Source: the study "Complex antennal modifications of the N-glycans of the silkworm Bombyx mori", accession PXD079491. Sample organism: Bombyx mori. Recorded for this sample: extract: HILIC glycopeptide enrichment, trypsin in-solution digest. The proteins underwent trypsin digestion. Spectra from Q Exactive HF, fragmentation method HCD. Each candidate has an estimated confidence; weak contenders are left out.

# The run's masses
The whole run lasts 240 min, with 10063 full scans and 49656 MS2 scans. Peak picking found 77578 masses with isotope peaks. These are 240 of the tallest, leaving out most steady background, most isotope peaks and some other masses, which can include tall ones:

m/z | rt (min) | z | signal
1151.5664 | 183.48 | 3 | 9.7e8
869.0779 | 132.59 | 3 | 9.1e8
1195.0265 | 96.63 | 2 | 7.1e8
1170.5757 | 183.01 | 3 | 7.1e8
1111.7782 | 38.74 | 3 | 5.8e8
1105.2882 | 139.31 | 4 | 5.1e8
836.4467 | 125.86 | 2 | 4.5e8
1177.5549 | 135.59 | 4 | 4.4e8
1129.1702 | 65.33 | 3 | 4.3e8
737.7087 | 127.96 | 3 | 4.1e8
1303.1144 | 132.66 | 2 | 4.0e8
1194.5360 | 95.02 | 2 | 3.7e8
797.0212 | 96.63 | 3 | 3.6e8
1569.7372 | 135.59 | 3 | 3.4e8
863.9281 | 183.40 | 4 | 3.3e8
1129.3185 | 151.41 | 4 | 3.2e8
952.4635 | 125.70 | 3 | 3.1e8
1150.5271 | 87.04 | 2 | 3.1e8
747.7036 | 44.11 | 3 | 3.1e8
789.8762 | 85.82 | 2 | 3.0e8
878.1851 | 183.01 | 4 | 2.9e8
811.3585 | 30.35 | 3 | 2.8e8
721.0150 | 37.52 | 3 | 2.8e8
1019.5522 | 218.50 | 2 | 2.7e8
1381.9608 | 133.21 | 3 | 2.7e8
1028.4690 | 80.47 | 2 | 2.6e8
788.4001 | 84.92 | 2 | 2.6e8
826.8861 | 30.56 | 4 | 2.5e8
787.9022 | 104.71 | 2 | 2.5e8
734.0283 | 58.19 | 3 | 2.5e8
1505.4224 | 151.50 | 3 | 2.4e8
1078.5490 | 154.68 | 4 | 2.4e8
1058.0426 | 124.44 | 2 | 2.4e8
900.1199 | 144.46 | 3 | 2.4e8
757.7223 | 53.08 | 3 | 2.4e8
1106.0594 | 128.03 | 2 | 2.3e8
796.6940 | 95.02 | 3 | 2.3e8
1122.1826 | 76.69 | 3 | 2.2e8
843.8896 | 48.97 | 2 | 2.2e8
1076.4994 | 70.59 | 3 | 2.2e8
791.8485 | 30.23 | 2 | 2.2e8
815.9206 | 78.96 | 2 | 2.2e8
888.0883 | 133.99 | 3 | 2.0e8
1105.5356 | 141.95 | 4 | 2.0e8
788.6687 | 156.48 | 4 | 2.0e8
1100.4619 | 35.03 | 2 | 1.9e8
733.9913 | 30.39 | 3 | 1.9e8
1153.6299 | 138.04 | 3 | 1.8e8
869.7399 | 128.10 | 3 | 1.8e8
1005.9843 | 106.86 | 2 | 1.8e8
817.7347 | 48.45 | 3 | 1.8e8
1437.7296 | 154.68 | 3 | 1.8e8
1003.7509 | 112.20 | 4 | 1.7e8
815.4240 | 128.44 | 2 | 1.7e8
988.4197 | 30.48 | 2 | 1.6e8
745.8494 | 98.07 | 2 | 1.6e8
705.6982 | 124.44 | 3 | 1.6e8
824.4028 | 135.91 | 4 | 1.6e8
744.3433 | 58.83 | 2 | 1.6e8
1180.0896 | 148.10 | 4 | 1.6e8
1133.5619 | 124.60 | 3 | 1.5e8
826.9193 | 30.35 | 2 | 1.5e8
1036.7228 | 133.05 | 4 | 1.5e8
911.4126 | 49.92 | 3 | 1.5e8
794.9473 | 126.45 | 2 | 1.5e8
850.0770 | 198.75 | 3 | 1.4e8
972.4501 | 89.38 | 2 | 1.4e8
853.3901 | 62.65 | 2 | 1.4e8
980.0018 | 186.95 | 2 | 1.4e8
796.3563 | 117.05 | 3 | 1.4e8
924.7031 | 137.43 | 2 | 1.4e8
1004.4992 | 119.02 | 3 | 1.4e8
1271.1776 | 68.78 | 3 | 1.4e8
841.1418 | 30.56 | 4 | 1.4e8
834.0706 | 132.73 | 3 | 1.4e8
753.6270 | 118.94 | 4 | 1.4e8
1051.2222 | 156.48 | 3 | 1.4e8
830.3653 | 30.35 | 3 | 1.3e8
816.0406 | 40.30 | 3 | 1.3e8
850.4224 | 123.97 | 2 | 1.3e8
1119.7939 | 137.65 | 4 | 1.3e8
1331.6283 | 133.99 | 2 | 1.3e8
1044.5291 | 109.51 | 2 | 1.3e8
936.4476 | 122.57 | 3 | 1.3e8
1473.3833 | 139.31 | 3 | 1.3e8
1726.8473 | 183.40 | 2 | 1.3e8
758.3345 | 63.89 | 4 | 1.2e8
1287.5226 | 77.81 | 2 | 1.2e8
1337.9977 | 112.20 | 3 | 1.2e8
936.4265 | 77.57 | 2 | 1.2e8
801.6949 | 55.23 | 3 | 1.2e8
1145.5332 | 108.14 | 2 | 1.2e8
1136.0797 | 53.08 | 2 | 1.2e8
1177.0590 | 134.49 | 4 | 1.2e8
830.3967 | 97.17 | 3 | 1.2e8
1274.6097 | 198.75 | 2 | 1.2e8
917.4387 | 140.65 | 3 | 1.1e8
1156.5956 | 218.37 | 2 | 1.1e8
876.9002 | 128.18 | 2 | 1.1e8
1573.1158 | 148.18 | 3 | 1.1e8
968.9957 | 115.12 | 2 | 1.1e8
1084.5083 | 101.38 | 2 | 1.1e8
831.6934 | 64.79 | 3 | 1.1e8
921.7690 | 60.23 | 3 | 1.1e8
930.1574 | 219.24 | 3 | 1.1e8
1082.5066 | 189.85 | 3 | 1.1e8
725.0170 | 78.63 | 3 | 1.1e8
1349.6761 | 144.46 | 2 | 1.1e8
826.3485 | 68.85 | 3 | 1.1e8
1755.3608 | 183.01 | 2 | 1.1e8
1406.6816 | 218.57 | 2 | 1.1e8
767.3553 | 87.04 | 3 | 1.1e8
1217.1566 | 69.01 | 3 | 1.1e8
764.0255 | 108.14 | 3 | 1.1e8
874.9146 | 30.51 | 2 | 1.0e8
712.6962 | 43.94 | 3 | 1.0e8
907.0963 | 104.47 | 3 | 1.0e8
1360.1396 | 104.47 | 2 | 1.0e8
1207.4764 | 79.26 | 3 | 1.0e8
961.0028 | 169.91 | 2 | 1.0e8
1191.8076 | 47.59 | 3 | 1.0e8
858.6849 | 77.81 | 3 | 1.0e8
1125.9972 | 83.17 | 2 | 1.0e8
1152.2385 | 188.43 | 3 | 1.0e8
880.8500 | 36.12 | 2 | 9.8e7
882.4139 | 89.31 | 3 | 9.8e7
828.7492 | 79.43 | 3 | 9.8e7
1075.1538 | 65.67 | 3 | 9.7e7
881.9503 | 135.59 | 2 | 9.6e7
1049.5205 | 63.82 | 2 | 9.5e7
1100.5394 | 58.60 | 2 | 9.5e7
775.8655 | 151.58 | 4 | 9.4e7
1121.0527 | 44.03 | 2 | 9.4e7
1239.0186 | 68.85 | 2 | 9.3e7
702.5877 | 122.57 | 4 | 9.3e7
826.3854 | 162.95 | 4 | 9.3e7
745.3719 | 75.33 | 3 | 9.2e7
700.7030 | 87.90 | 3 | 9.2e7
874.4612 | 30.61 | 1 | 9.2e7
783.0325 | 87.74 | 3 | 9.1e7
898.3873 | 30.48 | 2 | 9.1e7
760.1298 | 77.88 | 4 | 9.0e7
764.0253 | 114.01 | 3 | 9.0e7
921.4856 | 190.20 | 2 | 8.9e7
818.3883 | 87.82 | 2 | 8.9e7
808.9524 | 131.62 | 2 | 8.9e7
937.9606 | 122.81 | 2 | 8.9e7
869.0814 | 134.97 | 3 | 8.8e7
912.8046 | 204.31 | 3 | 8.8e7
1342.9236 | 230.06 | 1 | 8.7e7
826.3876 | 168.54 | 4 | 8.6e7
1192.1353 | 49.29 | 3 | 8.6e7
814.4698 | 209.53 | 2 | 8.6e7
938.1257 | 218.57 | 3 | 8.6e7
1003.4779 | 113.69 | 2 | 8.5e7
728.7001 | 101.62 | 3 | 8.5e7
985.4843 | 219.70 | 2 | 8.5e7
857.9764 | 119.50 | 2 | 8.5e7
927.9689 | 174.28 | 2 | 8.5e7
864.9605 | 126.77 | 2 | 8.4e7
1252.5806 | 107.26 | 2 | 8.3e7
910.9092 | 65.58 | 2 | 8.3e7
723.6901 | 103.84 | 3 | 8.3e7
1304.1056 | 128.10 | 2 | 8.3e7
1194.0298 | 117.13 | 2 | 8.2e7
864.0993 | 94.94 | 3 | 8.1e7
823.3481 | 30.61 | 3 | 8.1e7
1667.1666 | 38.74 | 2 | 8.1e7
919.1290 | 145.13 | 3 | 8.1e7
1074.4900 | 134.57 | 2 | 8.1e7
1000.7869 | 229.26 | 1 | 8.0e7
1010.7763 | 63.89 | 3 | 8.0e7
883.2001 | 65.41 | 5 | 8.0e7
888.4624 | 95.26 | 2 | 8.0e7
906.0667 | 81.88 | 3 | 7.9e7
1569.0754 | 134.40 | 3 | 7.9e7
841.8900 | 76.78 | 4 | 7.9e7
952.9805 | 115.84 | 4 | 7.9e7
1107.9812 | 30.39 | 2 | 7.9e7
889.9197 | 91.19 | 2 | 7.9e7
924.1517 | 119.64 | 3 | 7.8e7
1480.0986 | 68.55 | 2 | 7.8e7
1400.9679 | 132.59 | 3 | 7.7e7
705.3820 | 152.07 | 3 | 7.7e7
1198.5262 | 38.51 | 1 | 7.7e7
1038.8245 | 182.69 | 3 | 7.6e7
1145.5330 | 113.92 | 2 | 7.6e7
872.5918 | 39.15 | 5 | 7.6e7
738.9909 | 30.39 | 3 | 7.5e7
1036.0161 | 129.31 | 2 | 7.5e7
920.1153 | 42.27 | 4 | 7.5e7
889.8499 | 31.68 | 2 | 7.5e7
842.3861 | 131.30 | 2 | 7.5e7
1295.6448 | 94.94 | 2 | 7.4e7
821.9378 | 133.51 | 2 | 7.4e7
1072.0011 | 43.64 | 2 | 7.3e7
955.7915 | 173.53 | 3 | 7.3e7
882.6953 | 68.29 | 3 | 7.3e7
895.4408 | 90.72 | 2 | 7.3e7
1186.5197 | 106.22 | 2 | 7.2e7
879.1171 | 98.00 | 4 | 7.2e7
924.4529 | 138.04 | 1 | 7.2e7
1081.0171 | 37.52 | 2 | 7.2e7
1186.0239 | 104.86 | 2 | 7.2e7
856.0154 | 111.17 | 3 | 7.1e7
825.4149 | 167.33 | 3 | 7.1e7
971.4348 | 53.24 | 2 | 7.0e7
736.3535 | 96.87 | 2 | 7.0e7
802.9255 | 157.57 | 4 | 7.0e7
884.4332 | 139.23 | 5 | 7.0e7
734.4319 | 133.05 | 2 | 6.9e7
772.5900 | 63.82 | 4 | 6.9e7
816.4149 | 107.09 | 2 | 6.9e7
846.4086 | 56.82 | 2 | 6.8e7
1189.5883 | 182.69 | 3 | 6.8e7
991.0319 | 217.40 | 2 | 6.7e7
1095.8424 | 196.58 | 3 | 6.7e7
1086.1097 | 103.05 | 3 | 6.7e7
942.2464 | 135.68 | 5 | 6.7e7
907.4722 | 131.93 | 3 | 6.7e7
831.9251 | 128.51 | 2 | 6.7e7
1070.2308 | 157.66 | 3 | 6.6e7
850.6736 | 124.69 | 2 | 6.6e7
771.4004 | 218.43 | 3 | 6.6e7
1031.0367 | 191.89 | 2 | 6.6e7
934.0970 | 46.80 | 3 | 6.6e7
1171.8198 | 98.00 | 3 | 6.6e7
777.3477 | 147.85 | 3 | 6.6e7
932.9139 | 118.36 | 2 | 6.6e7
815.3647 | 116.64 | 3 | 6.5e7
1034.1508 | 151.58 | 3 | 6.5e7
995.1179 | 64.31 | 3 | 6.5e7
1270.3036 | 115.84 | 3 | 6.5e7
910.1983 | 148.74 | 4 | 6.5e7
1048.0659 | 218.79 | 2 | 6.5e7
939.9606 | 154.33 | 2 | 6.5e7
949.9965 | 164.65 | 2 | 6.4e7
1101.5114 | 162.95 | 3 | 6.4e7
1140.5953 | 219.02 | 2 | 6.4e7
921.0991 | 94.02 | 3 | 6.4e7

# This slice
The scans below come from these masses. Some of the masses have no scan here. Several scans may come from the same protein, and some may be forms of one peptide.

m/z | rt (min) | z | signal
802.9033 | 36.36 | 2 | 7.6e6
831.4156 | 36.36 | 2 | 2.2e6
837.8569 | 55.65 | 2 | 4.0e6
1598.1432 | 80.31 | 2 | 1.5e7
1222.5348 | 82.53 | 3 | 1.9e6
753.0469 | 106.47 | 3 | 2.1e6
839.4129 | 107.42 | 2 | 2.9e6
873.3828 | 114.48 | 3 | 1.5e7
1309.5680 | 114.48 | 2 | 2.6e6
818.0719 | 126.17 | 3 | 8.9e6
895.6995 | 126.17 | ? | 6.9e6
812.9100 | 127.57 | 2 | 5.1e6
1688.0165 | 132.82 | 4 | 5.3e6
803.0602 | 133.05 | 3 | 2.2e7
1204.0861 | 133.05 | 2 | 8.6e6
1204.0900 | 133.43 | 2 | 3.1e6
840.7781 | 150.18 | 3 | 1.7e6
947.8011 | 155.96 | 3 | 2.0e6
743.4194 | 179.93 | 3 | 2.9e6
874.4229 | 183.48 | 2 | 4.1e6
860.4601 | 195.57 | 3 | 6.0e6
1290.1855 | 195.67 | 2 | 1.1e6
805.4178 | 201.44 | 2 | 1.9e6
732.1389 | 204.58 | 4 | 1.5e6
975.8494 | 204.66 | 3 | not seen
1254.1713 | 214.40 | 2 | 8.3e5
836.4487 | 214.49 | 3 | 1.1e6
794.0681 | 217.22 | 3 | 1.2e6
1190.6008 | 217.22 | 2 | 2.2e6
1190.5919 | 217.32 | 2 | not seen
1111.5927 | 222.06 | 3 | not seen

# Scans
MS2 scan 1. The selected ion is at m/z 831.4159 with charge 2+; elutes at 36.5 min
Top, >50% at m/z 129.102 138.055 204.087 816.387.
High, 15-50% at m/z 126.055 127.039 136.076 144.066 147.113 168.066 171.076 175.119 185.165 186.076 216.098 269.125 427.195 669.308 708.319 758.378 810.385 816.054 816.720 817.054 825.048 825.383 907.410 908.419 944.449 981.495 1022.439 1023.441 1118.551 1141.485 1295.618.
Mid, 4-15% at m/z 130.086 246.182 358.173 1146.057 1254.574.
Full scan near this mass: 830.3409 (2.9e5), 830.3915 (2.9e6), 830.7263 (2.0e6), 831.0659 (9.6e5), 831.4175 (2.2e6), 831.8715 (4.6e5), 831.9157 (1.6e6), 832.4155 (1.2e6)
Ranking: {"[+57.0215]-ASAASVHYEKDEAVK": "less likely"}
From: glutathione transferase (GST sigma, Q5CCJ4), if the peptide is right
Peak assignments: 129.10 is y1-H2O; 130.09 is y1-NH3; 136.08 is imm(Y); 147.11 is y1; 216.10 is b2; 246.18 is y2; 269.13 is b3-H2O; 358.17 is b4; 427.20 is b5-H2O; 758.38 is y14-H2O 2+; 981.50 is y8; 1118.55 is y9

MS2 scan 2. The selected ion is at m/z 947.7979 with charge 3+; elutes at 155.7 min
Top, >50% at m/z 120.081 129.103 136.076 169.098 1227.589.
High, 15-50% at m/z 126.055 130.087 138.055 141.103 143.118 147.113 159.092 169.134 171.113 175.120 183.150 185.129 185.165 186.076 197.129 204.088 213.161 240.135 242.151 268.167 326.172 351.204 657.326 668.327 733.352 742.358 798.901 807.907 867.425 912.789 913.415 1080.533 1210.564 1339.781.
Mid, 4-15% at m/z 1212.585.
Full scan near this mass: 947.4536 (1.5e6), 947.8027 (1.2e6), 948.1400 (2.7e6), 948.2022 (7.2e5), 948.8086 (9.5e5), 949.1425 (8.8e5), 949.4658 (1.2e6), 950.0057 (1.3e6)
Ranking: {"KHEELETPTFTTSIPIDVNELNNAE": "about even"}
From: CLIC N-terminal domain-containing protein (733121, A0A8R2G721), if the peptide is right
Peak assignments: 120.08 is imm(F); 326.17 is PID internal; 657.33 is b11 2+; 668.33 is PIDVNE internal; 742.36 is b13-H2O 2+; 798.90 is b14-H2O 2+; 807.91 is b14 2+; 867.43 is b7; 1210.56 is y11-NH3; 1212.59 is b10; 1227.59 is y11

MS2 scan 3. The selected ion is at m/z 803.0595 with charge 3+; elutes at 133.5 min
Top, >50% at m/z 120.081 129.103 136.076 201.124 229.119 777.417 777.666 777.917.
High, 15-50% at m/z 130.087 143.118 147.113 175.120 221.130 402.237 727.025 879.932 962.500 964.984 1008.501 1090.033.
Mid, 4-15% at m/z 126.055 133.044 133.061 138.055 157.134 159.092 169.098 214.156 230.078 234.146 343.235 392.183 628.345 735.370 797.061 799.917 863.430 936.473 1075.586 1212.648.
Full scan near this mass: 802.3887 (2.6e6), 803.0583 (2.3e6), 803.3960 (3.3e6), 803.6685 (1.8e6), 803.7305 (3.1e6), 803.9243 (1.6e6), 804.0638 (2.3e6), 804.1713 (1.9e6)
Ranking: {"VEYSGIC[+57.0215]GTDLHIVQGEFPASK": "almost certain"}
From: Zinc-containing alcohol dehydrogenase (732960, Q1HPY0)
Peak assignments: 120.08 is imm(F); 129.10 is y1-H2O; 130.09 is y1-NH3; 133.04 is imm(C(cam)); 136.08 is imm(Y); 147.11 is y1; 169.10 is PA internal; 201.12 is a2; 229.12 is b2; 234.15 is y2; 392.18 is b3; 402.24 is y4; 727.03 is y20 3+; 735.37 is y7; 797.06 is precursor-H2O 3+; 799.92 is y15 2+; 863.43 is y8; 879.93 is y16 2+; 936.47 is y17 2+; 962.50 is y9; 964.98 is y18 2+; 1008.50 is y19 2+; 1075.59 is y10; 1090.03 is y20 2+; 1212.65 is y11

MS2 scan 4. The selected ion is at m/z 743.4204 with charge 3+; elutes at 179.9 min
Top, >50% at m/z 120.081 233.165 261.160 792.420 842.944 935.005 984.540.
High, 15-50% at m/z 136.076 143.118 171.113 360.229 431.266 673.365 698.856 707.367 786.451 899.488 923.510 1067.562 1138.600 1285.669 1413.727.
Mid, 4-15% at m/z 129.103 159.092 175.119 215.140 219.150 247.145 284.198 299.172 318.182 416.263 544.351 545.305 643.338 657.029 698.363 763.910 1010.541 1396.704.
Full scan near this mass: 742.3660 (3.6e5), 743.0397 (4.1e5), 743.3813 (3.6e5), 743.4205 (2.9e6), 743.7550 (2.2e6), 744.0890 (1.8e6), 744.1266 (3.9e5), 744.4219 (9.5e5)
Ranking: {"LFVALTGIQFAGSHLQELQR": "almost certain"}
From: Very long-chain specific acyl-CoA dehydrogenase, mitochondrial (A0A8R2LU12)
Peak assignments: 120.08 is imm(F); 143.12 is VA-CO internal; 171.11 is VA internal; 175.12 is y1; 215.14 is LT internal; 219.15 is FV-CO internal; 233.17 is a2; 247.15 is FV internal; 261.16 is b2; 284.20 is VAL internal; 299.17 is GIQ internal; 318.18 is FVA internal; 360.23 is b3; 416.26 is y3; 431.27 is b4; 544.35 is b5; 545.31 is y4; 643.34 is y11 2+; 673.37 is y5; 698.36 is y12-H2O 2+; 698.86 is y12-NH3 2+; 707.37 is y12 2+; 763.91 is y13 2+; 786.45 is y6; 792.42 is y14 2+; 842.94 is y15 2+; 899.49 is y16 2+; 923.51 is y7; 935.01 is y17 2+; 984.54 is y18 2+; 1010.54 is y8; 1067.56 is y9; 1138.60 is y10; 1285.67 is y11; 1396.70 is y12-NH3; 1413.73 is y12

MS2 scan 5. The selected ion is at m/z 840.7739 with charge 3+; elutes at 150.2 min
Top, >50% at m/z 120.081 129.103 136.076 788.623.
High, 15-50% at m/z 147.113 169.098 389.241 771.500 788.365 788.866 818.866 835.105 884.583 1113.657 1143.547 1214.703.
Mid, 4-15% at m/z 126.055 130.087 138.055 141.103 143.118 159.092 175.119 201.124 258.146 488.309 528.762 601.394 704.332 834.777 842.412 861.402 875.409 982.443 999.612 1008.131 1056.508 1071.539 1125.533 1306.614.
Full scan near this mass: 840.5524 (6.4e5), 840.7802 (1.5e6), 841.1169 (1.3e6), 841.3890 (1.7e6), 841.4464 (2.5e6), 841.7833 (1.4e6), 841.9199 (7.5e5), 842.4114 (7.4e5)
Ranking: {"IKHEQYDAASYTNDIGILVLEK": "almost certain"}
From: CLIP domain-containing serine protease (692435, A0A8R2G7X5)
Peak assignments: 129.10 is y1-H2O; 130.09 is y1-NH3; 136.08 is imm(Y); 147.11 is y1; 258.15 is y2-H2O; 389.24 is y3; 488.31 is y4; 528.76 is b9 2+; 601.39 is y5; 704.33 is b12 2+; 771.50 is y7; 818.87 is b14 2+; 834.78 is precursor-H2O 3+; 835.11 is precursor-NH3 3+; 875.41 is b15 2+; 884.58 is y8; 999.61 is y9; 1056.51 is b9; 1071.54 is y19 2+; 1113.66 is y10; 1125.53 is b10-H2O; 1143.55 is b10; 1214.70 is y11; 1306.61 is b11

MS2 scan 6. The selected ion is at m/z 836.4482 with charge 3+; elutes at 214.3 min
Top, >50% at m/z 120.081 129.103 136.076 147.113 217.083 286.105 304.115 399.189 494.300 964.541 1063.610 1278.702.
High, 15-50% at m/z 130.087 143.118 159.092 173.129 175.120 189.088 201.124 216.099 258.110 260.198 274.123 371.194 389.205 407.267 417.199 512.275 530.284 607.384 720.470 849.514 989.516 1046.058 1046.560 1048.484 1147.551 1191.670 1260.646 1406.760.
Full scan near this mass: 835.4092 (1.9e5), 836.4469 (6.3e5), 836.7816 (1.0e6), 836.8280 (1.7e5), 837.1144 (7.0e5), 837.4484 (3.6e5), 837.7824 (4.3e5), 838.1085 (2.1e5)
Ranking: {"SESIIGSEGLQQSQVDELISFLK": "almost certain"}
From: Heat shock protein 75 kDa, mitochondrial (101737543, H9U397)
Peak assignments: 120.08 is imm(F); 129.10 is y1-H2O; 130.09 is y1-NH3; 147.11 is y1; 173.13 is SI-CO internal; 189.09 is a2; 201.12 is SI internal; 216.10 is QS internal; 217.08 is b2; 260.20 is y2; 286.11 is b3-H2O; 304.12 is b3; 389.21 is a4; 399.19 is b4-H2O; 407.27 is y3; 417.20 is b4; 494.30 is y4; 512.28 is b5-H2O; 530.28 is b5; 607.38 is y5; 720.47 is y6; 849.51 is y7; 964.54 is y8; 989.52 is y18 2+; 1046.06 is y19 2+; 1046.56 is y19 2+ isotope; 1063.61 is y9; 1191.67 is y10; 1278.70 is y11; 1406.76 is y12

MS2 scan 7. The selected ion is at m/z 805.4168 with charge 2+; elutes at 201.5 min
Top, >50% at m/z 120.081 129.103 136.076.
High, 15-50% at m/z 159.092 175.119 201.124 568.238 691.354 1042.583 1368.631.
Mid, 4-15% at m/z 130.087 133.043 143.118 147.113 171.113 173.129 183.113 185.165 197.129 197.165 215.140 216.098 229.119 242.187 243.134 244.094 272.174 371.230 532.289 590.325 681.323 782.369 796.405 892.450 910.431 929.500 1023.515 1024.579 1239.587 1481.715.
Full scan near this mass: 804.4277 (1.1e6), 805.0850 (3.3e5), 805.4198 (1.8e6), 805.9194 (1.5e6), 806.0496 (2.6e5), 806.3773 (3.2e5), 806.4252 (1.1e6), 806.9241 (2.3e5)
Ranking: {"KLETDLTSDMLLSGS": "about even"}
From: phenylalanine--tRNA ligase (FRSA, E0D4V6), if the peptide is right
Peak assignments: 242.19 is b2; 371.23 is b3; 796.41 is precursor-H2O 2+; 910.43 is y9; 1023.52 is y10; 1239.59 is y12; 1368.63 is y13; 1481.72 is y14

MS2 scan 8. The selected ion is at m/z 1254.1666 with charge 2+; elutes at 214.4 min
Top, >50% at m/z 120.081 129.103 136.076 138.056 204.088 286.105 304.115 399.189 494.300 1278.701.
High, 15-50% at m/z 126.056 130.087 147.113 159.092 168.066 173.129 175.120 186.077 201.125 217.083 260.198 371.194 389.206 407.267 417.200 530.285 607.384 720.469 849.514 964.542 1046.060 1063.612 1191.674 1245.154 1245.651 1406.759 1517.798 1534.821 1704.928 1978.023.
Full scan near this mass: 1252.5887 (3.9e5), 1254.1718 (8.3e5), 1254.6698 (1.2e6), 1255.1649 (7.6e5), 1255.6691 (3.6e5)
The same neutral mass as scan 6, in a different charge state and at about the same time. Recurring here: that scan's y6, y7, y8, y9, y10, y11, y12 and y19 2+.
Ranking: {"SESIIGSEGLQQSQVDELISFLK": "almost certain"}
From: Heat shock protein 75 kDa, mitochondrial (101737543, H9U397)
Peak assignments: 120.08 is imm(F); 129.10 is y1-H2O; 130.09 is y1-NH3; 147.11 is y1; 173.13 is SI-CO internal; 201.13 is SI internal; 217.08 is b2; 260.20 is y2; 286.11 is b3-H2O; 304.12 is b3; 389.21 is a4; 399.19 is b4-H2O; 407.27 is y3; 417.20 is b4; 494.30 is y4; 530.29 is b5; 607.38 is y5; 720.47 is y6; 849.51 is y7; 964.54 is y8; 1046.06 is y19 2+; 1063.61 is y9; 1191.67 is y10; 1245.15 is precursor-H2O 2+; 1245.65 is precursor-NH3 2+; 1278.70 is y11; 1406.76 is y12; 1517.80 is y13-NH3; 1534.82 is y13; 1704.93 is y15; 1978.02 is y18

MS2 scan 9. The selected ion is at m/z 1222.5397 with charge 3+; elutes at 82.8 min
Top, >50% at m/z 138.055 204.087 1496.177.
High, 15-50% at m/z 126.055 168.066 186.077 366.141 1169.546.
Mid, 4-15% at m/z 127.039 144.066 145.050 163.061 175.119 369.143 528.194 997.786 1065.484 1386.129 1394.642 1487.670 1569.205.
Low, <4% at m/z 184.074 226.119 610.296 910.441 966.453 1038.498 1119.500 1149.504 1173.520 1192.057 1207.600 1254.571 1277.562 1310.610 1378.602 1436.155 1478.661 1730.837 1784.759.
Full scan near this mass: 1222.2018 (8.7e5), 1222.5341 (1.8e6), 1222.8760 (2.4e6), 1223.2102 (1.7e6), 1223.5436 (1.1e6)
Ranking: unidentified

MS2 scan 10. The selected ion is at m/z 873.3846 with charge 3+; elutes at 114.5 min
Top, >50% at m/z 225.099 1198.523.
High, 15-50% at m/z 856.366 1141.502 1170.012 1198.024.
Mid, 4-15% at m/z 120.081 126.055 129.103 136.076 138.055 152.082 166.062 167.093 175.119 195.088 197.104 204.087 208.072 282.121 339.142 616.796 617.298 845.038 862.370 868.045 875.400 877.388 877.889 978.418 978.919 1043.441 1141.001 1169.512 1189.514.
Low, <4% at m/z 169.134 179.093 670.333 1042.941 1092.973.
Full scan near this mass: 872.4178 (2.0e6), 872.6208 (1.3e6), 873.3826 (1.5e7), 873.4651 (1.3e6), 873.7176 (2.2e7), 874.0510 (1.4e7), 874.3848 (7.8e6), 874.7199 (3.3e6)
Ranking: {"SHGGPVESDEEFDNRYEAYFNR": "highly likely"}
From: Cytochrome c oxidase subunit 5A, mitochondrial (100134927, Q2F5S6)
Peak assignments: 120.08 is imm(F); 136.08 is imm(Y); 175.12 is y1; 197.10 is a2; 225.10 is b2; 282.12 is b3; 339.14 is b4; 616.80 is y9 2+; 670.33 is y5

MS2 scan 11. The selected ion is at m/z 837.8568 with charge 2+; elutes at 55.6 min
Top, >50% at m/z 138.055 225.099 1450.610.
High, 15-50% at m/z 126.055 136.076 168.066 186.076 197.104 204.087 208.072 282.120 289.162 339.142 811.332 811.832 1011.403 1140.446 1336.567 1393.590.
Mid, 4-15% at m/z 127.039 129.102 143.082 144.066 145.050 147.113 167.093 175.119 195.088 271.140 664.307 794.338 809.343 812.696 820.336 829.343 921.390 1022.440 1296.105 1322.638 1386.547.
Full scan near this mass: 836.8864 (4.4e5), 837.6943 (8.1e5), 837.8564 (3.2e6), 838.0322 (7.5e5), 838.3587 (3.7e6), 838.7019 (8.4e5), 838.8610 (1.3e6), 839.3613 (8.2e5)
Against scan 10, the neutral mass is about 943.43 Da lighter. The peaks in common include scan 10's b2, b3, b4 and y1.
Ranking: {"SHGGPVESDEEFDNR": "almost certain"}
From: Cytochrome c oxidase subunit 5A, mitochondrial (100134927, Q2F5S6)
Peak assignments: 167.09 is HG-CO internal; 175.12 is y1; 195.09 is HG internal; 197.10 is a2; 225.10 is b2; 282.12 is b3; 289.16 is y2; 339.14 is b4; 664.31 is b7; 794.34 is y14 2+; 809.34 is y6; 829.34 is precursor-NH3 2+; 1011.40 is y8; 1140.45 is y9; 1336.57 is y11; 1386.55 is b13; 1393.59 is y12; 1450.61 is y13

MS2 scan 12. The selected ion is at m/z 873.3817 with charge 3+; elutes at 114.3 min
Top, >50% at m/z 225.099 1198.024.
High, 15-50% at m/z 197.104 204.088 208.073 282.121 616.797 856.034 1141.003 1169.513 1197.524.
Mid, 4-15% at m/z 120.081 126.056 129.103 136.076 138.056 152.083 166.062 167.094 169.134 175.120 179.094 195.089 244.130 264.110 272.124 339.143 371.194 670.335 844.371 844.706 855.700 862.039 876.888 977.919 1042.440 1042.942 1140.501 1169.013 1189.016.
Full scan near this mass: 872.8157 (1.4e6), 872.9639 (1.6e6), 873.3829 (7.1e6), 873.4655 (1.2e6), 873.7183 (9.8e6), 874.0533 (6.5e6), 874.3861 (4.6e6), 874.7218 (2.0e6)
Same precursor as scan 10 and at about the same time. Shared peaks include that scan's b2, b3, b4, y1, y5 and y9 2+.
Ranking: {"SHGGPVESDEEFDNRYEAYFNR": "highly likely"}
From: Cytochrome c oxidase subunit 5A, mitochondrial (100134927, Q2F5S6)
Peak assignments: 120.08 is imm(F); 136.08 is imm(Y); 167.09 is HG-CO internal; 175.12 is y1; 195.09 is HG internal; 197.10 is a2; 225.10 is b2; 264.11 is b3-H2O; 282.12 is b3; 339.14 is b4; 616.80 is y9 2+; 670.34 is y5; 844.37 is y21 3+; 844.71 is y21 3+ isotope; 876.89 is y13 2+; 977.92 is y15 2+; 1042.44 is y16 2+; 1042.94 is y16 2+ isotope; 1140.50 is y18 2+; 1141.00 is y18 2+ isotope; 1169.01 is y19 2+; 1169.51 is y19 2+ isotope; 1189.02 is y20-NH3 2+; 1197.52 is y20 2+; 1198.02 is y20 2+ isotope

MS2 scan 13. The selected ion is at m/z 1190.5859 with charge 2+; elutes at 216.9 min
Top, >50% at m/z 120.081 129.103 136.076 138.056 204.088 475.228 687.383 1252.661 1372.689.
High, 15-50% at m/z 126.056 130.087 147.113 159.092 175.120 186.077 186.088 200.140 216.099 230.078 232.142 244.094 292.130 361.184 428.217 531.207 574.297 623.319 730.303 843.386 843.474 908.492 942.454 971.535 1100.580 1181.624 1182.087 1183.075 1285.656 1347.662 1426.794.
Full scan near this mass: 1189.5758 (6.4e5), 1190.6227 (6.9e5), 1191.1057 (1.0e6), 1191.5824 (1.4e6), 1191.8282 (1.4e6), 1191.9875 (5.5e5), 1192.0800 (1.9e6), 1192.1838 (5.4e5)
Ranking: {"DNFSATGNFGFGIQEHIDLGIK": "about even"}
From: Ribosomal protein L11 (RpL11, Q5UAS8), if the peptide is right
Peak assignments: 120.08 is imm(F); 129.10 is y1-H2O; 130.09 is y1-NH3; 147.11 is y1; 230.08 is b2; 1182.09 is precursor-NH3 2+; 1426.79 is y13

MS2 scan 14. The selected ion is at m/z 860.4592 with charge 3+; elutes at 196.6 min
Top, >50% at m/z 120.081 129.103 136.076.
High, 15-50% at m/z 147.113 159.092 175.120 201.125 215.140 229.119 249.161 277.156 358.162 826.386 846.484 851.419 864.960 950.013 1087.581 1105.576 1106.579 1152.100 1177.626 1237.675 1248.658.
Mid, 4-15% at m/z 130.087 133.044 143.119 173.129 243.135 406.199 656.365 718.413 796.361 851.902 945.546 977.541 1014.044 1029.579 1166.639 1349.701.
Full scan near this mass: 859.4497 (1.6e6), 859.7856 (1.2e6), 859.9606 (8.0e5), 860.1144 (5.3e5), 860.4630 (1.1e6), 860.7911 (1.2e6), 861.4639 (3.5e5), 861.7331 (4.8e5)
Ranking: {"IYEFQGISYQIAHLQTQLEAAR": "highly likely"}
From: Short/branched chain specific acyl-CoA dehydrogenase, mitochondrial (acade, Q19P04)
Peak assignments: 120.08 is imm(F); 136.08 is imm(Y); 173.13 is IS-CO internal; 175.12 is y1; 201.13 is IS internal; 215.14 is LE-CO internal; 243.14 is LE internal; 249.16 is a2; 277.16 is b2; 406.20 is b3; 864.96 is y15 2+; 950.01 is y17 2+; 1014.04 is y18 2+; 1029.58 is y9; 1087.58 is y19 2+; 1152.10 is y20 2+; 1166.64 is y10; 1237.68 is y11

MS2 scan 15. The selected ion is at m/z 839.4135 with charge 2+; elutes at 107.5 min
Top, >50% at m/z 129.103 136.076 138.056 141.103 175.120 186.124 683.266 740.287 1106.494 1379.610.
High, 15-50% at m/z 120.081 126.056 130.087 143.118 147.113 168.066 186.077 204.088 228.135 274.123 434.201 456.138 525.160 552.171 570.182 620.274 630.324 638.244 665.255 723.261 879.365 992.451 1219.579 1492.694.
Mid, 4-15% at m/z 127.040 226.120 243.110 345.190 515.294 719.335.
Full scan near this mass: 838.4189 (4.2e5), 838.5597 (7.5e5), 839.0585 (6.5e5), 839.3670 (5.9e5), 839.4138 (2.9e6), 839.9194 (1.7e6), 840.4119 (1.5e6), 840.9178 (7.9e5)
Ranking: {"[+57.0215]-KLC[+57.0215]LNIC[+57.0215]VGESGDR": "more likely than not", "K[+57.0215]LC[+57.0215]LNIC[+57.0215]VGESGDR": "less likely"}
Too few site-determining ions to place the modification firmly.
From: Ribosomal protein L11 (RpL11, Q5UAS8)
Peak assignments (top candidate): 175.12 is y1; 186.12 is b1; 434.20 is y4; 719.34 is y7; 879.37 is y8; 992.45 is y9; 1106.49 is y10; 1219.58 is y11; 1379.61 is y12; 1492.69 is y13

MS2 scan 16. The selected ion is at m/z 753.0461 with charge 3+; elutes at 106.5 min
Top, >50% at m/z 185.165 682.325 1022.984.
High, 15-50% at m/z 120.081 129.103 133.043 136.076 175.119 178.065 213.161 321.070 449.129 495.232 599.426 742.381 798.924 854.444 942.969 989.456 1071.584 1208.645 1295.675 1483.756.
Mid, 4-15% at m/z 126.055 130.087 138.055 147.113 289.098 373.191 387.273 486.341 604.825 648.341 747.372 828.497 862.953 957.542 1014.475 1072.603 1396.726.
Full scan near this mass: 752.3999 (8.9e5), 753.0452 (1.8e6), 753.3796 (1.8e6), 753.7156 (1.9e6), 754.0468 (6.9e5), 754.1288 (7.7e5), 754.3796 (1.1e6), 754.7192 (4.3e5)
Ranking: {"LVC[+57.0215]C[+57.0215]QLSTSHNENDIVLVR": "almost certain"}
From: ethanolamine kinase (A0A8R1WL29)
Peak assignments: 133.04 is imm(C(cam)); 175.12 is y1; 185.17 is a2; 213.16 is b2; 289.10 is C[+57.0215]Q internal; 321.07 is C[+57.0215]C[+57.0215] internal; 373.19 is b3; 387.27 is y3; 449.13 is C[+57.0215]C[+57.0215]Q internal; 486.34 is y4; 599.43 is y5; 604.83 is y10 2+; 648.34 is y11 2+; 682.33 is y17 3+; 742.38 is y13 2+; 747.37 is precursor-NH3 3+; 798.92 is y14 2+; 828.50 is y7; 854.44 is y15-NH3 2+; 862.95 is y15 2+; 942.97 is y16 2+; 957.54 is y8; 1014.48 is y17-NH3 2+; 1022.98 is y17 2+; 1071.58 is y9; 1208.65 is y10; 1295.68 is y11; 1396.73 is y12; 1483.76 is y13

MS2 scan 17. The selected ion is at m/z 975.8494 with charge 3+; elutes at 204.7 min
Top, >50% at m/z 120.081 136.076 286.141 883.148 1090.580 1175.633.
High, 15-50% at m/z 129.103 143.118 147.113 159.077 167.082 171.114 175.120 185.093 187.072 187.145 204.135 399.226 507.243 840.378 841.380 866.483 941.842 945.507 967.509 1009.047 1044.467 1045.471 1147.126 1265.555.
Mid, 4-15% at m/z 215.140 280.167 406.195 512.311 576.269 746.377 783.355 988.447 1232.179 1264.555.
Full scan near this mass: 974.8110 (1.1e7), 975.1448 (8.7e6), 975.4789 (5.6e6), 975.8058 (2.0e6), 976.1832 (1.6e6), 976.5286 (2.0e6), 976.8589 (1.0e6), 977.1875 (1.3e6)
Ranking: {"YDPSIGIYGLDFYVVLGRPGFNVAHR": "highly likely"}
From: Ribosomal protein L11 (RpL11, Q5UAS8)
Peak assignments: 120.08 is imm(F); 136.08 is imm(Y); 143.12 is IG-CO internal; 167.08 is PS-H2O internal; 171.11 is IG internal; 175.12 is y1; 185.09 is PS internal; 286.14 is GLD internal; 576.27 is b5; 746.38 is b7; 866.48 is y15 2+; 883.15 is y24 3+; 1009.05 is y18 2+; 1090.58 is y19 2+; 1147.13 is y20 2+; 1175.63 is y21 2+; 1232.18 is y22 2+

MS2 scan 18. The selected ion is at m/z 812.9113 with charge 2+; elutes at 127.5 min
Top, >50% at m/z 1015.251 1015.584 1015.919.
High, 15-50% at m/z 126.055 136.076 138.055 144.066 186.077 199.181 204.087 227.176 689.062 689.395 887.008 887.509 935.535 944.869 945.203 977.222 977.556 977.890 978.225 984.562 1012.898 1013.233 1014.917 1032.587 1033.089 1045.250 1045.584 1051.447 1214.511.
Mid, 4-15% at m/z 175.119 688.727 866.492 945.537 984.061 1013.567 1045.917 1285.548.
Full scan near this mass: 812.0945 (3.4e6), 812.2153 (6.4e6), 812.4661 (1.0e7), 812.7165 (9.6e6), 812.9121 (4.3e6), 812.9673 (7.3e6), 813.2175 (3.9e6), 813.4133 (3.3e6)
Ranking: {"LLLAYGGQEFEDNR": "highly likely"}
From: glutathione transferase (GST sigma, Q5CCJ4)
Peak assignments: 136.08 is imm(Y); 175.12 is y1; 199.18 is a2; 227.18 is b2; 1051.45 is y9; 1214.51 is y10; 1285.55 is y11

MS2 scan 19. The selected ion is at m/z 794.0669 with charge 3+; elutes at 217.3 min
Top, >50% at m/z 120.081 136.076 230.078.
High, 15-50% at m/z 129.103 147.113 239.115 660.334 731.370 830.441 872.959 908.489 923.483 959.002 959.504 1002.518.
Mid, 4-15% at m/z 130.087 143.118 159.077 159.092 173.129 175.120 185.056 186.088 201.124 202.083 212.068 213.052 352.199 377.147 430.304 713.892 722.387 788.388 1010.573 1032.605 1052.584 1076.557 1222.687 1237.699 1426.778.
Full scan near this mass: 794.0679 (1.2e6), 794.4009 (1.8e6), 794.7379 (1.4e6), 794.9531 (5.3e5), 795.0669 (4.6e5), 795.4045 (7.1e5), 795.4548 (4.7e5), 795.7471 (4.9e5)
Ranking: {"DNFSATGNFGFGIQEHIDLGIK": "highly likely"}
From: Ribosomal protein L11 (RpL11, Q5UAS8)
Peak assignments: 120.08 is imm(F); 129.10 is y1-H2O; 130.09 is y1-NH3; 147.11 is y1; 159.08 is SA internal; 202.08 is a2; 212.07 is b2-H2O; 213.05 is b2-NH3; 230.08 is b2; 377.15 is b3; 430.30 is y4; 713.89 is y13 2+; 788.39 is precursor-NH3 3+; 872.96 is y16 2+; 923.48 is y17 2+; 959.00 is y18 2+; 959.50 is y18 2+ isotope; 1002.52 is y19 2+; 1052.58 is y9; 1222.69 is y11; 1426.78 is y13

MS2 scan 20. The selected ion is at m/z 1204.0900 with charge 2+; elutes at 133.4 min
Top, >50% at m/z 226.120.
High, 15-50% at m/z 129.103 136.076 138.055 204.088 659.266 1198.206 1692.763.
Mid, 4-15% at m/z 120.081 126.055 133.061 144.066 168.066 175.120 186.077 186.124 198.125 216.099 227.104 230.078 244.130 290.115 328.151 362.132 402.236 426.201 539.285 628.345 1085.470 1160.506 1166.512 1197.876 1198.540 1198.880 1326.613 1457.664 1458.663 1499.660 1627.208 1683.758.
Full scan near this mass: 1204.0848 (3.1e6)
Ranking: {"VEYSGIC[+57.0215]GTDLHIVQGEFPASK": "about even", "FMIFQKMQNM[+15.9949]EKAVTWC[+57.0215]AK": "less likely"}
The fragments do not clearly separate these candidates.
From: Zinc-containing alcohol dehydrogenase (732960, Q1HPY0), if the peptide is right
Peak assignments (top candidate): 120.08 is imm(F); 129.10 is y1-H2O; 136.08 is imm(Y); 402.24 is y4

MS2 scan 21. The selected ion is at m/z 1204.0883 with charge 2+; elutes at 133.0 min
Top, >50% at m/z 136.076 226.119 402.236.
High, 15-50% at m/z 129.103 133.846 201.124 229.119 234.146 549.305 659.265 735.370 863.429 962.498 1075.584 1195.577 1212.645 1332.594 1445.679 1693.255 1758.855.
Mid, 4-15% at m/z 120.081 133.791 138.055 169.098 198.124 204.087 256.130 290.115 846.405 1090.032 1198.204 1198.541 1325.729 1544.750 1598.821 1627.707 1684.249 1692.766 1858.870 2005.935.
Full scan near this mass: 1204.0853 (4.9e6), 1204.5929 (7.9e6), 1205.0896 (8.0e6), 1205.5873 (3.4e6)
The same neutral mass as scan 3, in a different charge state and at about the same time. Shared peaks include scan 3's y2, y4, y7, y8, y9, y10, y11 and y20 2+.
Ranking: {"VEYSGIC[+57.0215]GTDLHIVQGEFPASK": "almost certain"}
From: Zinc-containing alcohol dehydrogenase (732960, Q1HPY0)
Peak assignments: 120.08 is imm(F); 129.10 is y1-H2O; 136.08 is imm(Y); 169.10 is PA internal; 201.12 is a2; 229.12 is b2; 234.15 is y2; 256.13 is PAS internal; 402.24 is y4; 549.31 is y5; 735.37 is y7; 846.41 is y8-NH3; 863.43 is y8; 962.50 is y9; 1075.58 is y10; 1090.03 is y20 2+; 1195.58 is precursor-NH3 2+; 1212.65 is y11; 1325.73 is y12; 1332.59 is b12; 1445.68 is b13; 1544.75 is b14; 1598.82 is y15; 1758.86 is y16; 1858.87 is b17; 2005.94 is b18

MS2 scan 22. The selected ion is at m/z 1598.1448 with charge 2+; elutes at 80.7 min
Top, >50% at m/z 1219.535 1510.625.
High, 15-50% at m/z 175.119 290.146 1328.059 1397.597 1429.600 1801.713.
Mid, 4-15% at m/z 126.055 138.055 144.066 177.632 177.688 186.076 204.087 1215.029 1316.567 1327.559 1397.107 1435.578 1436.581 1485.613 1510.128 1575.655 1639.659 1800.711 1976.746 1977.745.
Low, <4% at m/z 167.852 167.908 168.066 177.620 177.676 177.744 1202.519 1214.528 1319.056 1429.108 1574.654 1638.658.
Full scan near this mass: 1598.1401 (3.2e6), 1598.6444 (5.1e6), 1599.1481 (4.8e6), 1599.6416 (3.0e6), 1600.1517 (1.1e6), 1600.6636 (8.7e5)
Ranking: unassigned

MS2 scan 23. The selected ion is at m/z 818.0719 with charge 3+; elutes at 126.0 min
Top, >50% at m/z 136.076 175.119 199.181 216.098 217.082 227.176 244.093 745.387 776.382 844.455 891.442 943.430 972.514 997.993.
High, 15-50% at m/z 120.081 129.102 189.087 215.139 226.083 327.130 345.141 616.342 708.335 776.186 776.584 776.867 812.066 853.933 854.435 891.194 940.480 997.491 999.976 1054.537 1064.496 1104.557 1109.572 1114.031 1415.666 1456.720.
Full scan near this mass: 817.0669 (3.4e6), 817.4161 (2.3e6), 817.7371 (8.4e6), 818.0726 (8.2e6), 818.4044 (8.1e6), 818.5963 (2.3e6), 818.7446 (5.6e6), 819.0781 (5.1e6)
Ranking: {"NETLDATHLAEFHQVEGVVADR as its M+1 isotope": "almost certain"}
From: phenylalanine--tRNA ligase (FRSA, E0D4V6)
Peak assignments: 120.08 is imm(F); 175.12 is y1; 215.14 is TL internal; 216.10 is a2; 226.08 is b2-H2O; 244.09 is b2; 327.13 is b3-H2O; 345.14 is b3; 616.34 is y6; 745.39 is y7; 812.07 is precursor-NH3 3+; 844.46 is y8; 853.93 is y15 2+; 854.44 is y15 2+ isotope; 972.51 is y9; 997.49 is y18 2+; 997.99 is y18 2+ isotope; 1104.56 is y20 2+; 1109.57 is y10; 1456.72 is y13

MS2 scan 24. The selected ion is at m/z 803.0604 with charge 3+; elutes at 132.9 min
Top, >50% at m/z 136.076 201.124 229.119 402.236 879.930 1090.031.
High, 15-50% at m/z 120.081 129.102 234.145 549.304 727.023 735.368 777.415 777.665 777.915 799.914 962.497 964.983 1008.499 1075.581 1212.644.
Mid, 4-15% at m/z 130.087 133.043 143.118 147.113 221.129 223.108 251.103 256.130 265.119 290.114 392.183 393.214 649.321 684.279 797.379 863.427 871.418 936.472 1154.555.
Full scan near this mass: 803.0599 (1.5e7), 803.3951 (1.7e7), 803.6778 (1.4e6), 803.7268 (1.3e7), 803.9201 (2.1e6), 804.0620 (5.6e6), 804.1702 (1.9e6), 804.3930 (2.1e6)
The same neutral mass as scan 21, in a different charge state and at about the same time. Shared peaks include that scan's y4, y5, y7, y8, y9, y10, y11 and y20 2+.
Ranking: {"VEYSGIC[+57.0215]GTDLHIVQGEFPASK": "almost certain"}
From: Zinc-containing alcohol dehydrogenase (732960, Q1HPY0)
Peak assignments: 120.08 is imm(F); 129.10 is y1-H2O; 130.09 is y1-NH3; 133.04 is imm(C(cam)); 136.08 is imm(Y); 147.11 is y1; 201.12 is a2; 223.11 is YS-CO internal; 229.12 is b2; 234.15 is y2; 251.10 is YS internal; 256.13 is PAS internal; 392.18 is b3; 402.24 is y4; 549.30 is y5; 649.32 is b6; 727.02 is y20 3+; 735.37 is y7; 797.38 is precursor-NH3 3+; 799.91 is y15 2+; 863.43 is y8; 871.42 is y16-NH3 2+; 879.93 is y16 2+; 936.47 is y17 2+; 962.50 is y9; 964.98 is y18 2+; 1008.50 is y19 2+; 1075.58 is y10; 1090.03 is y20 2+; 1154.56 is y21 2+; 1212.64 is y11

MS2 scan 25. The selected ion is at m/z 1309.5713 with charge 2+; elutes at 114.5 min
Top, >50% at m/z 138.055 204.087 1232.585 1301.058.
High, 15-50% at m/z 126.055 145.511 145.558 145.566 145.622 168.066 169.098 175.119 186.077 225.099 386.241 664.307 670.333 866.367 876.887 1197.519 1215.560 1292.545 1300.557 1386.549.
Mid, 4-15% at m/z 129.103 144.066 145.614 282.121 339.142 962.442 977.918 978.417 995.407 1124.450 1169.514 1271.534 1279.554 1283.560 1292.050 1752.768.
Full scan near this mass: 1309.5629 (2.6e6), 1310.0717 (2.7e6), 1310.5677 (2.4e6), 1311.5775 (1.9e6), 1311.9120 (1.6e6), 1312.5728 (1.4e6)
The same neutral mass as scan 10, in a different charge state and at about the same time. Shared peaks include that scan's b2, b3, b4, y1 and y5.
Ranking: {"SHGGPVESDEEFDNRYEAYFNR": "almost certain"}
From: Cytochrome c oxidase subunit 5A, mitochondrial (100134927, Q2F5S6)
Peak assignments: 175.12 is y1; 225.10 is b2; 282.12 is b3; 339.14 is b4; 664.31 is b7; 670.33 is y5; 866.37 is b9; 876.89 is y13 2+; 962.44 is y7; 977.92 is y15 2+; 978.42 is y15 2+ isotope; 995.41 is b10; 1124.45 is b11; 1197.52 is y20 2+; 1215.56 is y9-NH3; 1232.59 is y9; 1300.56 is precursor-H2O 2+; 1301.06 is precursor-NH3 2+; 1386.55 is b13; 1752.77 is y13

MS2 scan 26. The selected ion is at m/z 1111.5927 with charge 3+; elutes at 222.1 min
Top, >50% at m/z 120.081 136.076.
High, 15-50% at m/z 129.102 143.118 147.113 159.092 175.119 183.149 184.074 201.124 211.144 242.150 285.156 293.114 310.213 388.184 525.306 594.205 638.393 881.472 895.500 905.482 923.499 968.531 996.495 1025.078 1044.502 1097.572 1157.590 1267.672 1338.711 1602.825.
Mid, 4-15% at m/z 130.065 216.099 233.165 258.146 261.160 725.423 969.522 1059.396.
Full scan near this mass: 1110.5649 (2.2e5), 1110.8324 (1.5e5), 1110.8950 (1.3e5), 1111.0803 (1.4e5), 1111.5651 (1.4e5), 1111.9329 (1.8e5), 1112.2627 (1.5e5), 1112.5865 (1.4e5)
Ranking: {"FSLLHQWTWFLGTLGGFALLMVFLEDYK": "about even"}
From: NADH dehydrogenase [ubiquinone] 1 beta subcomplex subunit 8, mitochondrial (A0A8R1WL16), if the peptide is right
Peak assignments: 120.08 is imm(F); 129.10 is y1-H2O; 136.08 is imm(Y); 147.11 is y1; 159.09 is imm(W); 1044.50 is y8; 1157.59 is y9; 1602.83 is y14

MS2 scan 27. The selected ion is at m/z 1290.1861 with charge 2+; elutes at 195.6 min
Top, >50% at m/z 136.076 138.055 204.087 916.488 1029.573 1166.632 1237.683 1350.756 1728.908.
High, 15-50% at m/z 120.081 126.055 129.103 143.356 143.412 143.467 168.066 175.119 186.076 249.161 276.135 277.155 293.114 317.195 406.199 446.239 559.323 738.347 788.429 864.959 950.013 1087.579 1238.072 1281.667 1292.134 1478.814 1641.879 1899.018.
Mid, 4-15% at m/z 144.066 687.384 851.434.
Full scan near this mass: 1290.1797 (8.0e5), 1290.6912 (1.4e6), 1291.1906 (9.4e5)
The same neutral mass as scan 14, at another charge. Recurring here: scan 14's b2, b3, y1, y9, y10, y15 2+, y17 2+ and y19 2+.
Ranking: {"IYEFQGISYQIAHLQTQLEAAR": "almost certain"}
From: Short/branched chain specific acyl-CoA dehydrogenase, mitochondrial (acade, Q19P04)
Peak assignments: 120.08 is imm(F); 136.08 is imm(Y); 175.12 is y1; 249.16 is a2; 276.14 is FQ internal; 277.16 is b2; 293.11 is YE internal; 317.20 is y3; 406.20 is b3; 446.24 is y4; 559.32 is y5; 687.38 is y6; 738.35 is b6; 788.43 is y7; 851.43 is b7; 864.96 is y15 2+; 916.49 is y8; 950.01 is y17 2+; 1029.57 is y9; 1087.58 is y19 2+; 1166.63 is y10; 1281.67 is precursor-NH3 2+; 1350.76 is y12; 1478.81 is y13; 1641.88 is y14; 1728.91 is y15; 1899.02 is y17

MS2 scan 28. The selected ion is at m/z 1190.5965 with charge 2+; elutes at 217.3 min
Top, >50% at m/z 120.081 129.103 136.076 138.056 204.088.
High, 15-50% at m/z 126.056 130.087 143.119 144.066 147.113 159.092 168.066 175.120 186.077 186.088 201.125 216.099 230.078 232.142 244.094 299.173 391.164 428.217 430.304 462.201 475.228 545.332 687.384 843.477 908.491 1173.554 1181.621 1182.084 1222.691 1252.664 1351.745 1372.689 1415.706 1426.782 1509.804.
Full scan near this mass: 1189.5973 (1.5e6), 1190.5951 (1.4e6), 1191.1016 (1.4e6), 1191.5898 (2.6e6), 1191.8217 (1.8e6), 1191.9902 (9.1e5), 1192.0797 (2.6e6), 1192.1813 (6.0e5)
The same neutral mass as scan 19, at another charge and at about the same time. Shared peaks include that scan's b2, y1, y4, y11 and y13.
Ranking: {"DNFSATGNFGFGIQEHIDLGIK": "highly likely"}
From: Ribosomal protein L11 (RpL11, Q5UAS8)
Peak assignments: 120.08 is imm(F); 129.10 is y1-H2O; 130.09 is y1-NH3; 147.11 is y1; 230.08 is b2; 299.17 is GIQ internal; 428.22 is GIQE internal; 430.30 is y4; 545.33 is y5; 1182.08 is precursor-NH3 2+; 1222.69 is y11; 1351.75 is y12-H2O; 1426.78 is y13

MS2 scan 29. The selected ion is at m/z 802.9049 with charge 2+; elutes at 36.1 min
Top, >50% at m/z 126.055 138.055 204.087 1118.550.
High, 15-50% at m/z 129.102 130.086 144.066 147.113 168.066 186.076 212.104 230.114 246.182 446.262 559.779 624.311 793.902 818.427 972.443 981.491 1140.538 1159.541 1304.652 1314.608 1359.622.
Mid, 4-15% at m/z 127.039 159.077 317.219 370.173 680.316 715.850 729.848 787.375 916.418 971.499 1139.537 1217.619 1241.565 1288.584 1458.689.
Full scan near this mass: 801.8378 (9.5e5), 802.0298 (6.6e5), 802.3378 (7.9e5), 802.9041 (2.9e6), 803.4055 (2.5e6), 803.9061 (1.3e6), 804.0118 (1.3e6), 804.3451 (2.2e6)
Ranking: {"ASAASVHYEKDEAVK": "almost certain"}
From: glutathione transferase (GST sigma, Q5CCJ4)
Peak assignments: 129.10 is y1-H2O; 130.09 is y1-NH3; 147.11 is y1; 159.08 is b2; 212.10 is b3-H2O; 230.11 is b3; 246.18 is y2; 317.22 is y3; 370.17 is b5-H2O; 446.26 is y4; 559.78 is y9 2+; 624.31 is b7; 680.32 is b13 2+; 729.85 is b14 2+; 787.38 is b8; 793.90 is precursor-H2O 2+; 818.43 is y7; 916.42 is b9; 981.49 is y8; 1118.55 is y9; 1159.54 is b11; 1217.62 is y10; 1288.58 is b12; 1304.65 is y11; 1359.62 is b13; 1458.69 is b14

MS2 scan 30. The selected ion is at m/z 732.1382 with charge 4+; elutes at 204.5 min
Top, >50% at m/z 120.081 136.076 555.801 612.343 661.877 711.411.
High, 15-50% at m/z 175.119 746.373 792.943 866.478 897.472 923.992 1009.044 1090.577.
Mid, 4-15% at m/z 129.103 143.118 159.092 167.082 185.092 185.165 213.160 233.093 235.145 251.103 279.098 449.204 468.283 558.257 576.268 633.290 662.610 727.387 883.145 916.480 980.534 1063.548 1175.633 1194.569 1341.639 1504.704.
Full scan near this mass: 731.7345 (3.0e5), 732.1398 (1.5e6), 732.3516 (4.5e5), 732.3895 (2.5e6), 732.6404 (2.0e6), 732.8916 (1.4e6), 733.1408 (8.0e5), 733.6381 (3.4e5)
The same neutral mass as scan 17, at another charge and at about the same time. Recurring here: scan 17's b5, b7, y1, y15 2+, y18 2+, y19 2+, y21 2+ and y24 3+.
Ranking: {"YDPSIGIYGLDFYVVLGRPGFNVAHR": "almost certain"}
From: Ribosomal protein L11 (RpL11, Q5UAS8)
Peak assignments: 120.08 is imm(F); 136.08 is imm(Y); 167.08 is PS-H2O internal; 175.12 is y1; 185.09 is PS internal; 185.17 is VL-CO internal; 213.16 is VL internal; 251.10 is a2; 279.10 is b2; 449.20 is YGLD internal; 468.28 is PSIGI internal; 555.80 is y10 2+; 558.26 is b5-H2O; 576.27 is b5; 612.34 is y11 2+; 633.29 is b6; 661.88 is y12 2+; 662.61 is y24 4+; 711.41 is y13 2+; 727.39 is y19 3+; 746.37 is b7; 792.94 is y14 2+; 866.48 is y15 2+; 883.15 is y24 3+; 897.47 is y8; 923.99 is y16 2+; 980.53 is y17 2+; 1009.04 is y18 2+; 1063.55 is b19 2+; 1090.58 is y19 2+; 1175.63 is y21 2+; 1194.57 is b11; 1341.64 is b12; 1504.70 is b13

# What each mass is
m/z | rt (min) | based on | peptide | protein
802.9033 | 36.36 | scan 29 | ASAASVHYEKDEAVK | GST sigma
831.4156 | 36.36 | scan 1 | [+57.0215]-ASAASVHYEKDEAVK (only a guess) | GST sigma, if the peptide is right
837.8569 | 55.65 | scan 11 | SHGGPVESDEEFDNR | Cytochrome c oxidase subunit 5A, mitochondrial (Q2F5S6)
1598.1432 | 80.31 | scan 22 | not assigned | -
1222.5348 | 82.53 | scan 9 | not assigned | -
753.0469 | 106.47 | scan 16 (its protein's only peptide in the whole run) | LVC[+57.0215]C[+57.0215]QLSTSHNENDIVLVR | ethanolamine kinase (A0A8R1WL29) (rests on one peptide)
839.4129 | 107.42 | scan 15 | [+57.0215]-KLC[+57.0215]LNIC[+57.0215]VGESGDR (site uncertain) | RpL11
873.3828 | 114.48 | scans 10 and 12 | SHGGPVESDEEFDNRYEAYFNR | Cytochrome c oxidase subunit 5A, mitochondrial (Q2F5S6)
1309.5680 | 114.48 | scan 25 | SHGGPVESDEEFDNRYEAYFNR | Cytochrome c oxidase subunit 5A, mitochondrial (Q2F5S6)
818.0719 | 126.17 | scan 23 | NETLDATHLAEFHQVEGVVADR as its M+1 isotope | FRSA
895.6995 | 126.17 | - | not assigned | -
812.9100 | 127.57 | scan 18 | LLLAYGGQEFEDNR | GST sigma
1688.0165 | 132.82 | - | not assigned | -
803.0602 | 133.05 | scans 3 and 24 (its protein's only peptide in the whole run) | VEYSGIC[+57.0215]GTDLHIVQGEFPASK | Zinc-containing alcohol dehydrogenase (Q1HPY0) (rests on one peptide)
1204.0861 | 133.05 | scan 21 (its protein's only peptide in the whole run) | VEYSGIC[+57.0215]GTDLHIVQGEFPASK | Zinc-containing alcohol dehydrogenase (Q1HPY0) (rests on one peptide)
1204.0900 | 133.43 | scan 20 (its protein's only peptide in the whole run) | VEYSGIC[+57.0215]GTDLHIVQGEFPASK (uncertain) | Zinc-containing alcohol dehydrogenase (Q1HPY0), if the peptide is right (rests on one peptide)
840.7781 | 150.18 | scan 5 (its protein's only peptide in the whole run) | IKHEQYDAASYTNDIGILVLEK | CLIP domain-containing serine protease (A0A8R2G7X5) (rests on one peptide)
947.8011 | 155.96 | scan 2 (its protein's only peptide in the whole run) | KHEELETPTFTTSIPIDVNELNNAE (uncertain) | CLIC N-terminal domain-containing protein (A0A8R2G721), if the peptide is right (rests on one peptide)
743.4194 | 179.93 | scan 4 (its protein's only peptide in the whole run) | LFVALTGIQFAGSHLQELQR | Very long-chain specific acyl-CoA dehydrogenase, mitochondrial (A0A8R2LU12) (rests on one peptide)
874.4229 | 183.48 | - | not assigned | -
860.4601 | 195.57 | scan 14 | IYEFQGISYQIAHLQTQLEAAR | acade
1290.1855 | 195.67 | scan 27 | IYEFQGISYQIAHLQTQLEAAR | acade
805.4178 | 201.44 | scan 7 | KLETDLTSDMLLSGS (uncertain) | FRSA, if the peptide is right
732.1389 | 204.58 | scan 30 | YDPSIGIYGLDFYVVLGRPGFNVAHR | RpL11
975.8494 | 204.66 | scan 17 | YDPSIGIYGLDFYVVLGRPGFNVAHR | RpL11
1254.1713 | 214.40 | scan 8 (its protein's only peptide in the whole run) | SESIIGSEGLQQSQVDELISFLK | Heat shock protein 75 kDa, mitochondrial (H9U397) (rests on one peptide)
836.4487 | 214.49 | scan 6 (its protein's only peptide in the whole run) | SESIIGSEGLQQSQVDELISFLK | Heat shock protein 75 kDa, mitochondrial (H9U397) (rests on one peptide)
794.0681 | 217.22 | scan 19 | DNFSATGNFGFGIQEHIDLGIK | RpL11
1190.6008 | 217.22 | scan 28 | DNFSATGNFGFGIQEHIDLGIK | RpL11
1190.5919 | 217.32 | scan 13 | DNFSATGNFGFGIQEHIDLGIK (uncertain) | RpL11, if the peptide is right
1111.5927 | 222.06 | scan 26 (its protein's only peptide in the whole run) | FSLLHQWTWFLGTLGGFALLMVFLEDYK (uncertain) | NADH dehydrogenase [ubiquinone] 1 beta subcomplex subunit 8, mitochondrial (A0A8R1WL16), if the peptide is right (rests on one peptide)

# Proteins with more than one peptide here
- Scans 10, 11, 12 and 25: 2 peptides of Cytochrome c oxidase subunit 5A, mitochondrial (100134927, Q2F5S6). These scans cover residues 31-52 of its 151 residues.
- Scans 15, 17, 19, 28 and 30: 3 peptides of Ribosomal protein L11 (RpL11, Q5UAS8). These scans cover residues 34-47 and 112-159 of its 195 residues. Scan 13 may belong here too.
- Scans 18 and 29: 2 peptides of glutathione transferase (GST sigma, Q5CCJ4). These scans cover residues 20-33 and 100-114 of its 204 residues. Scan 1 may belong here too.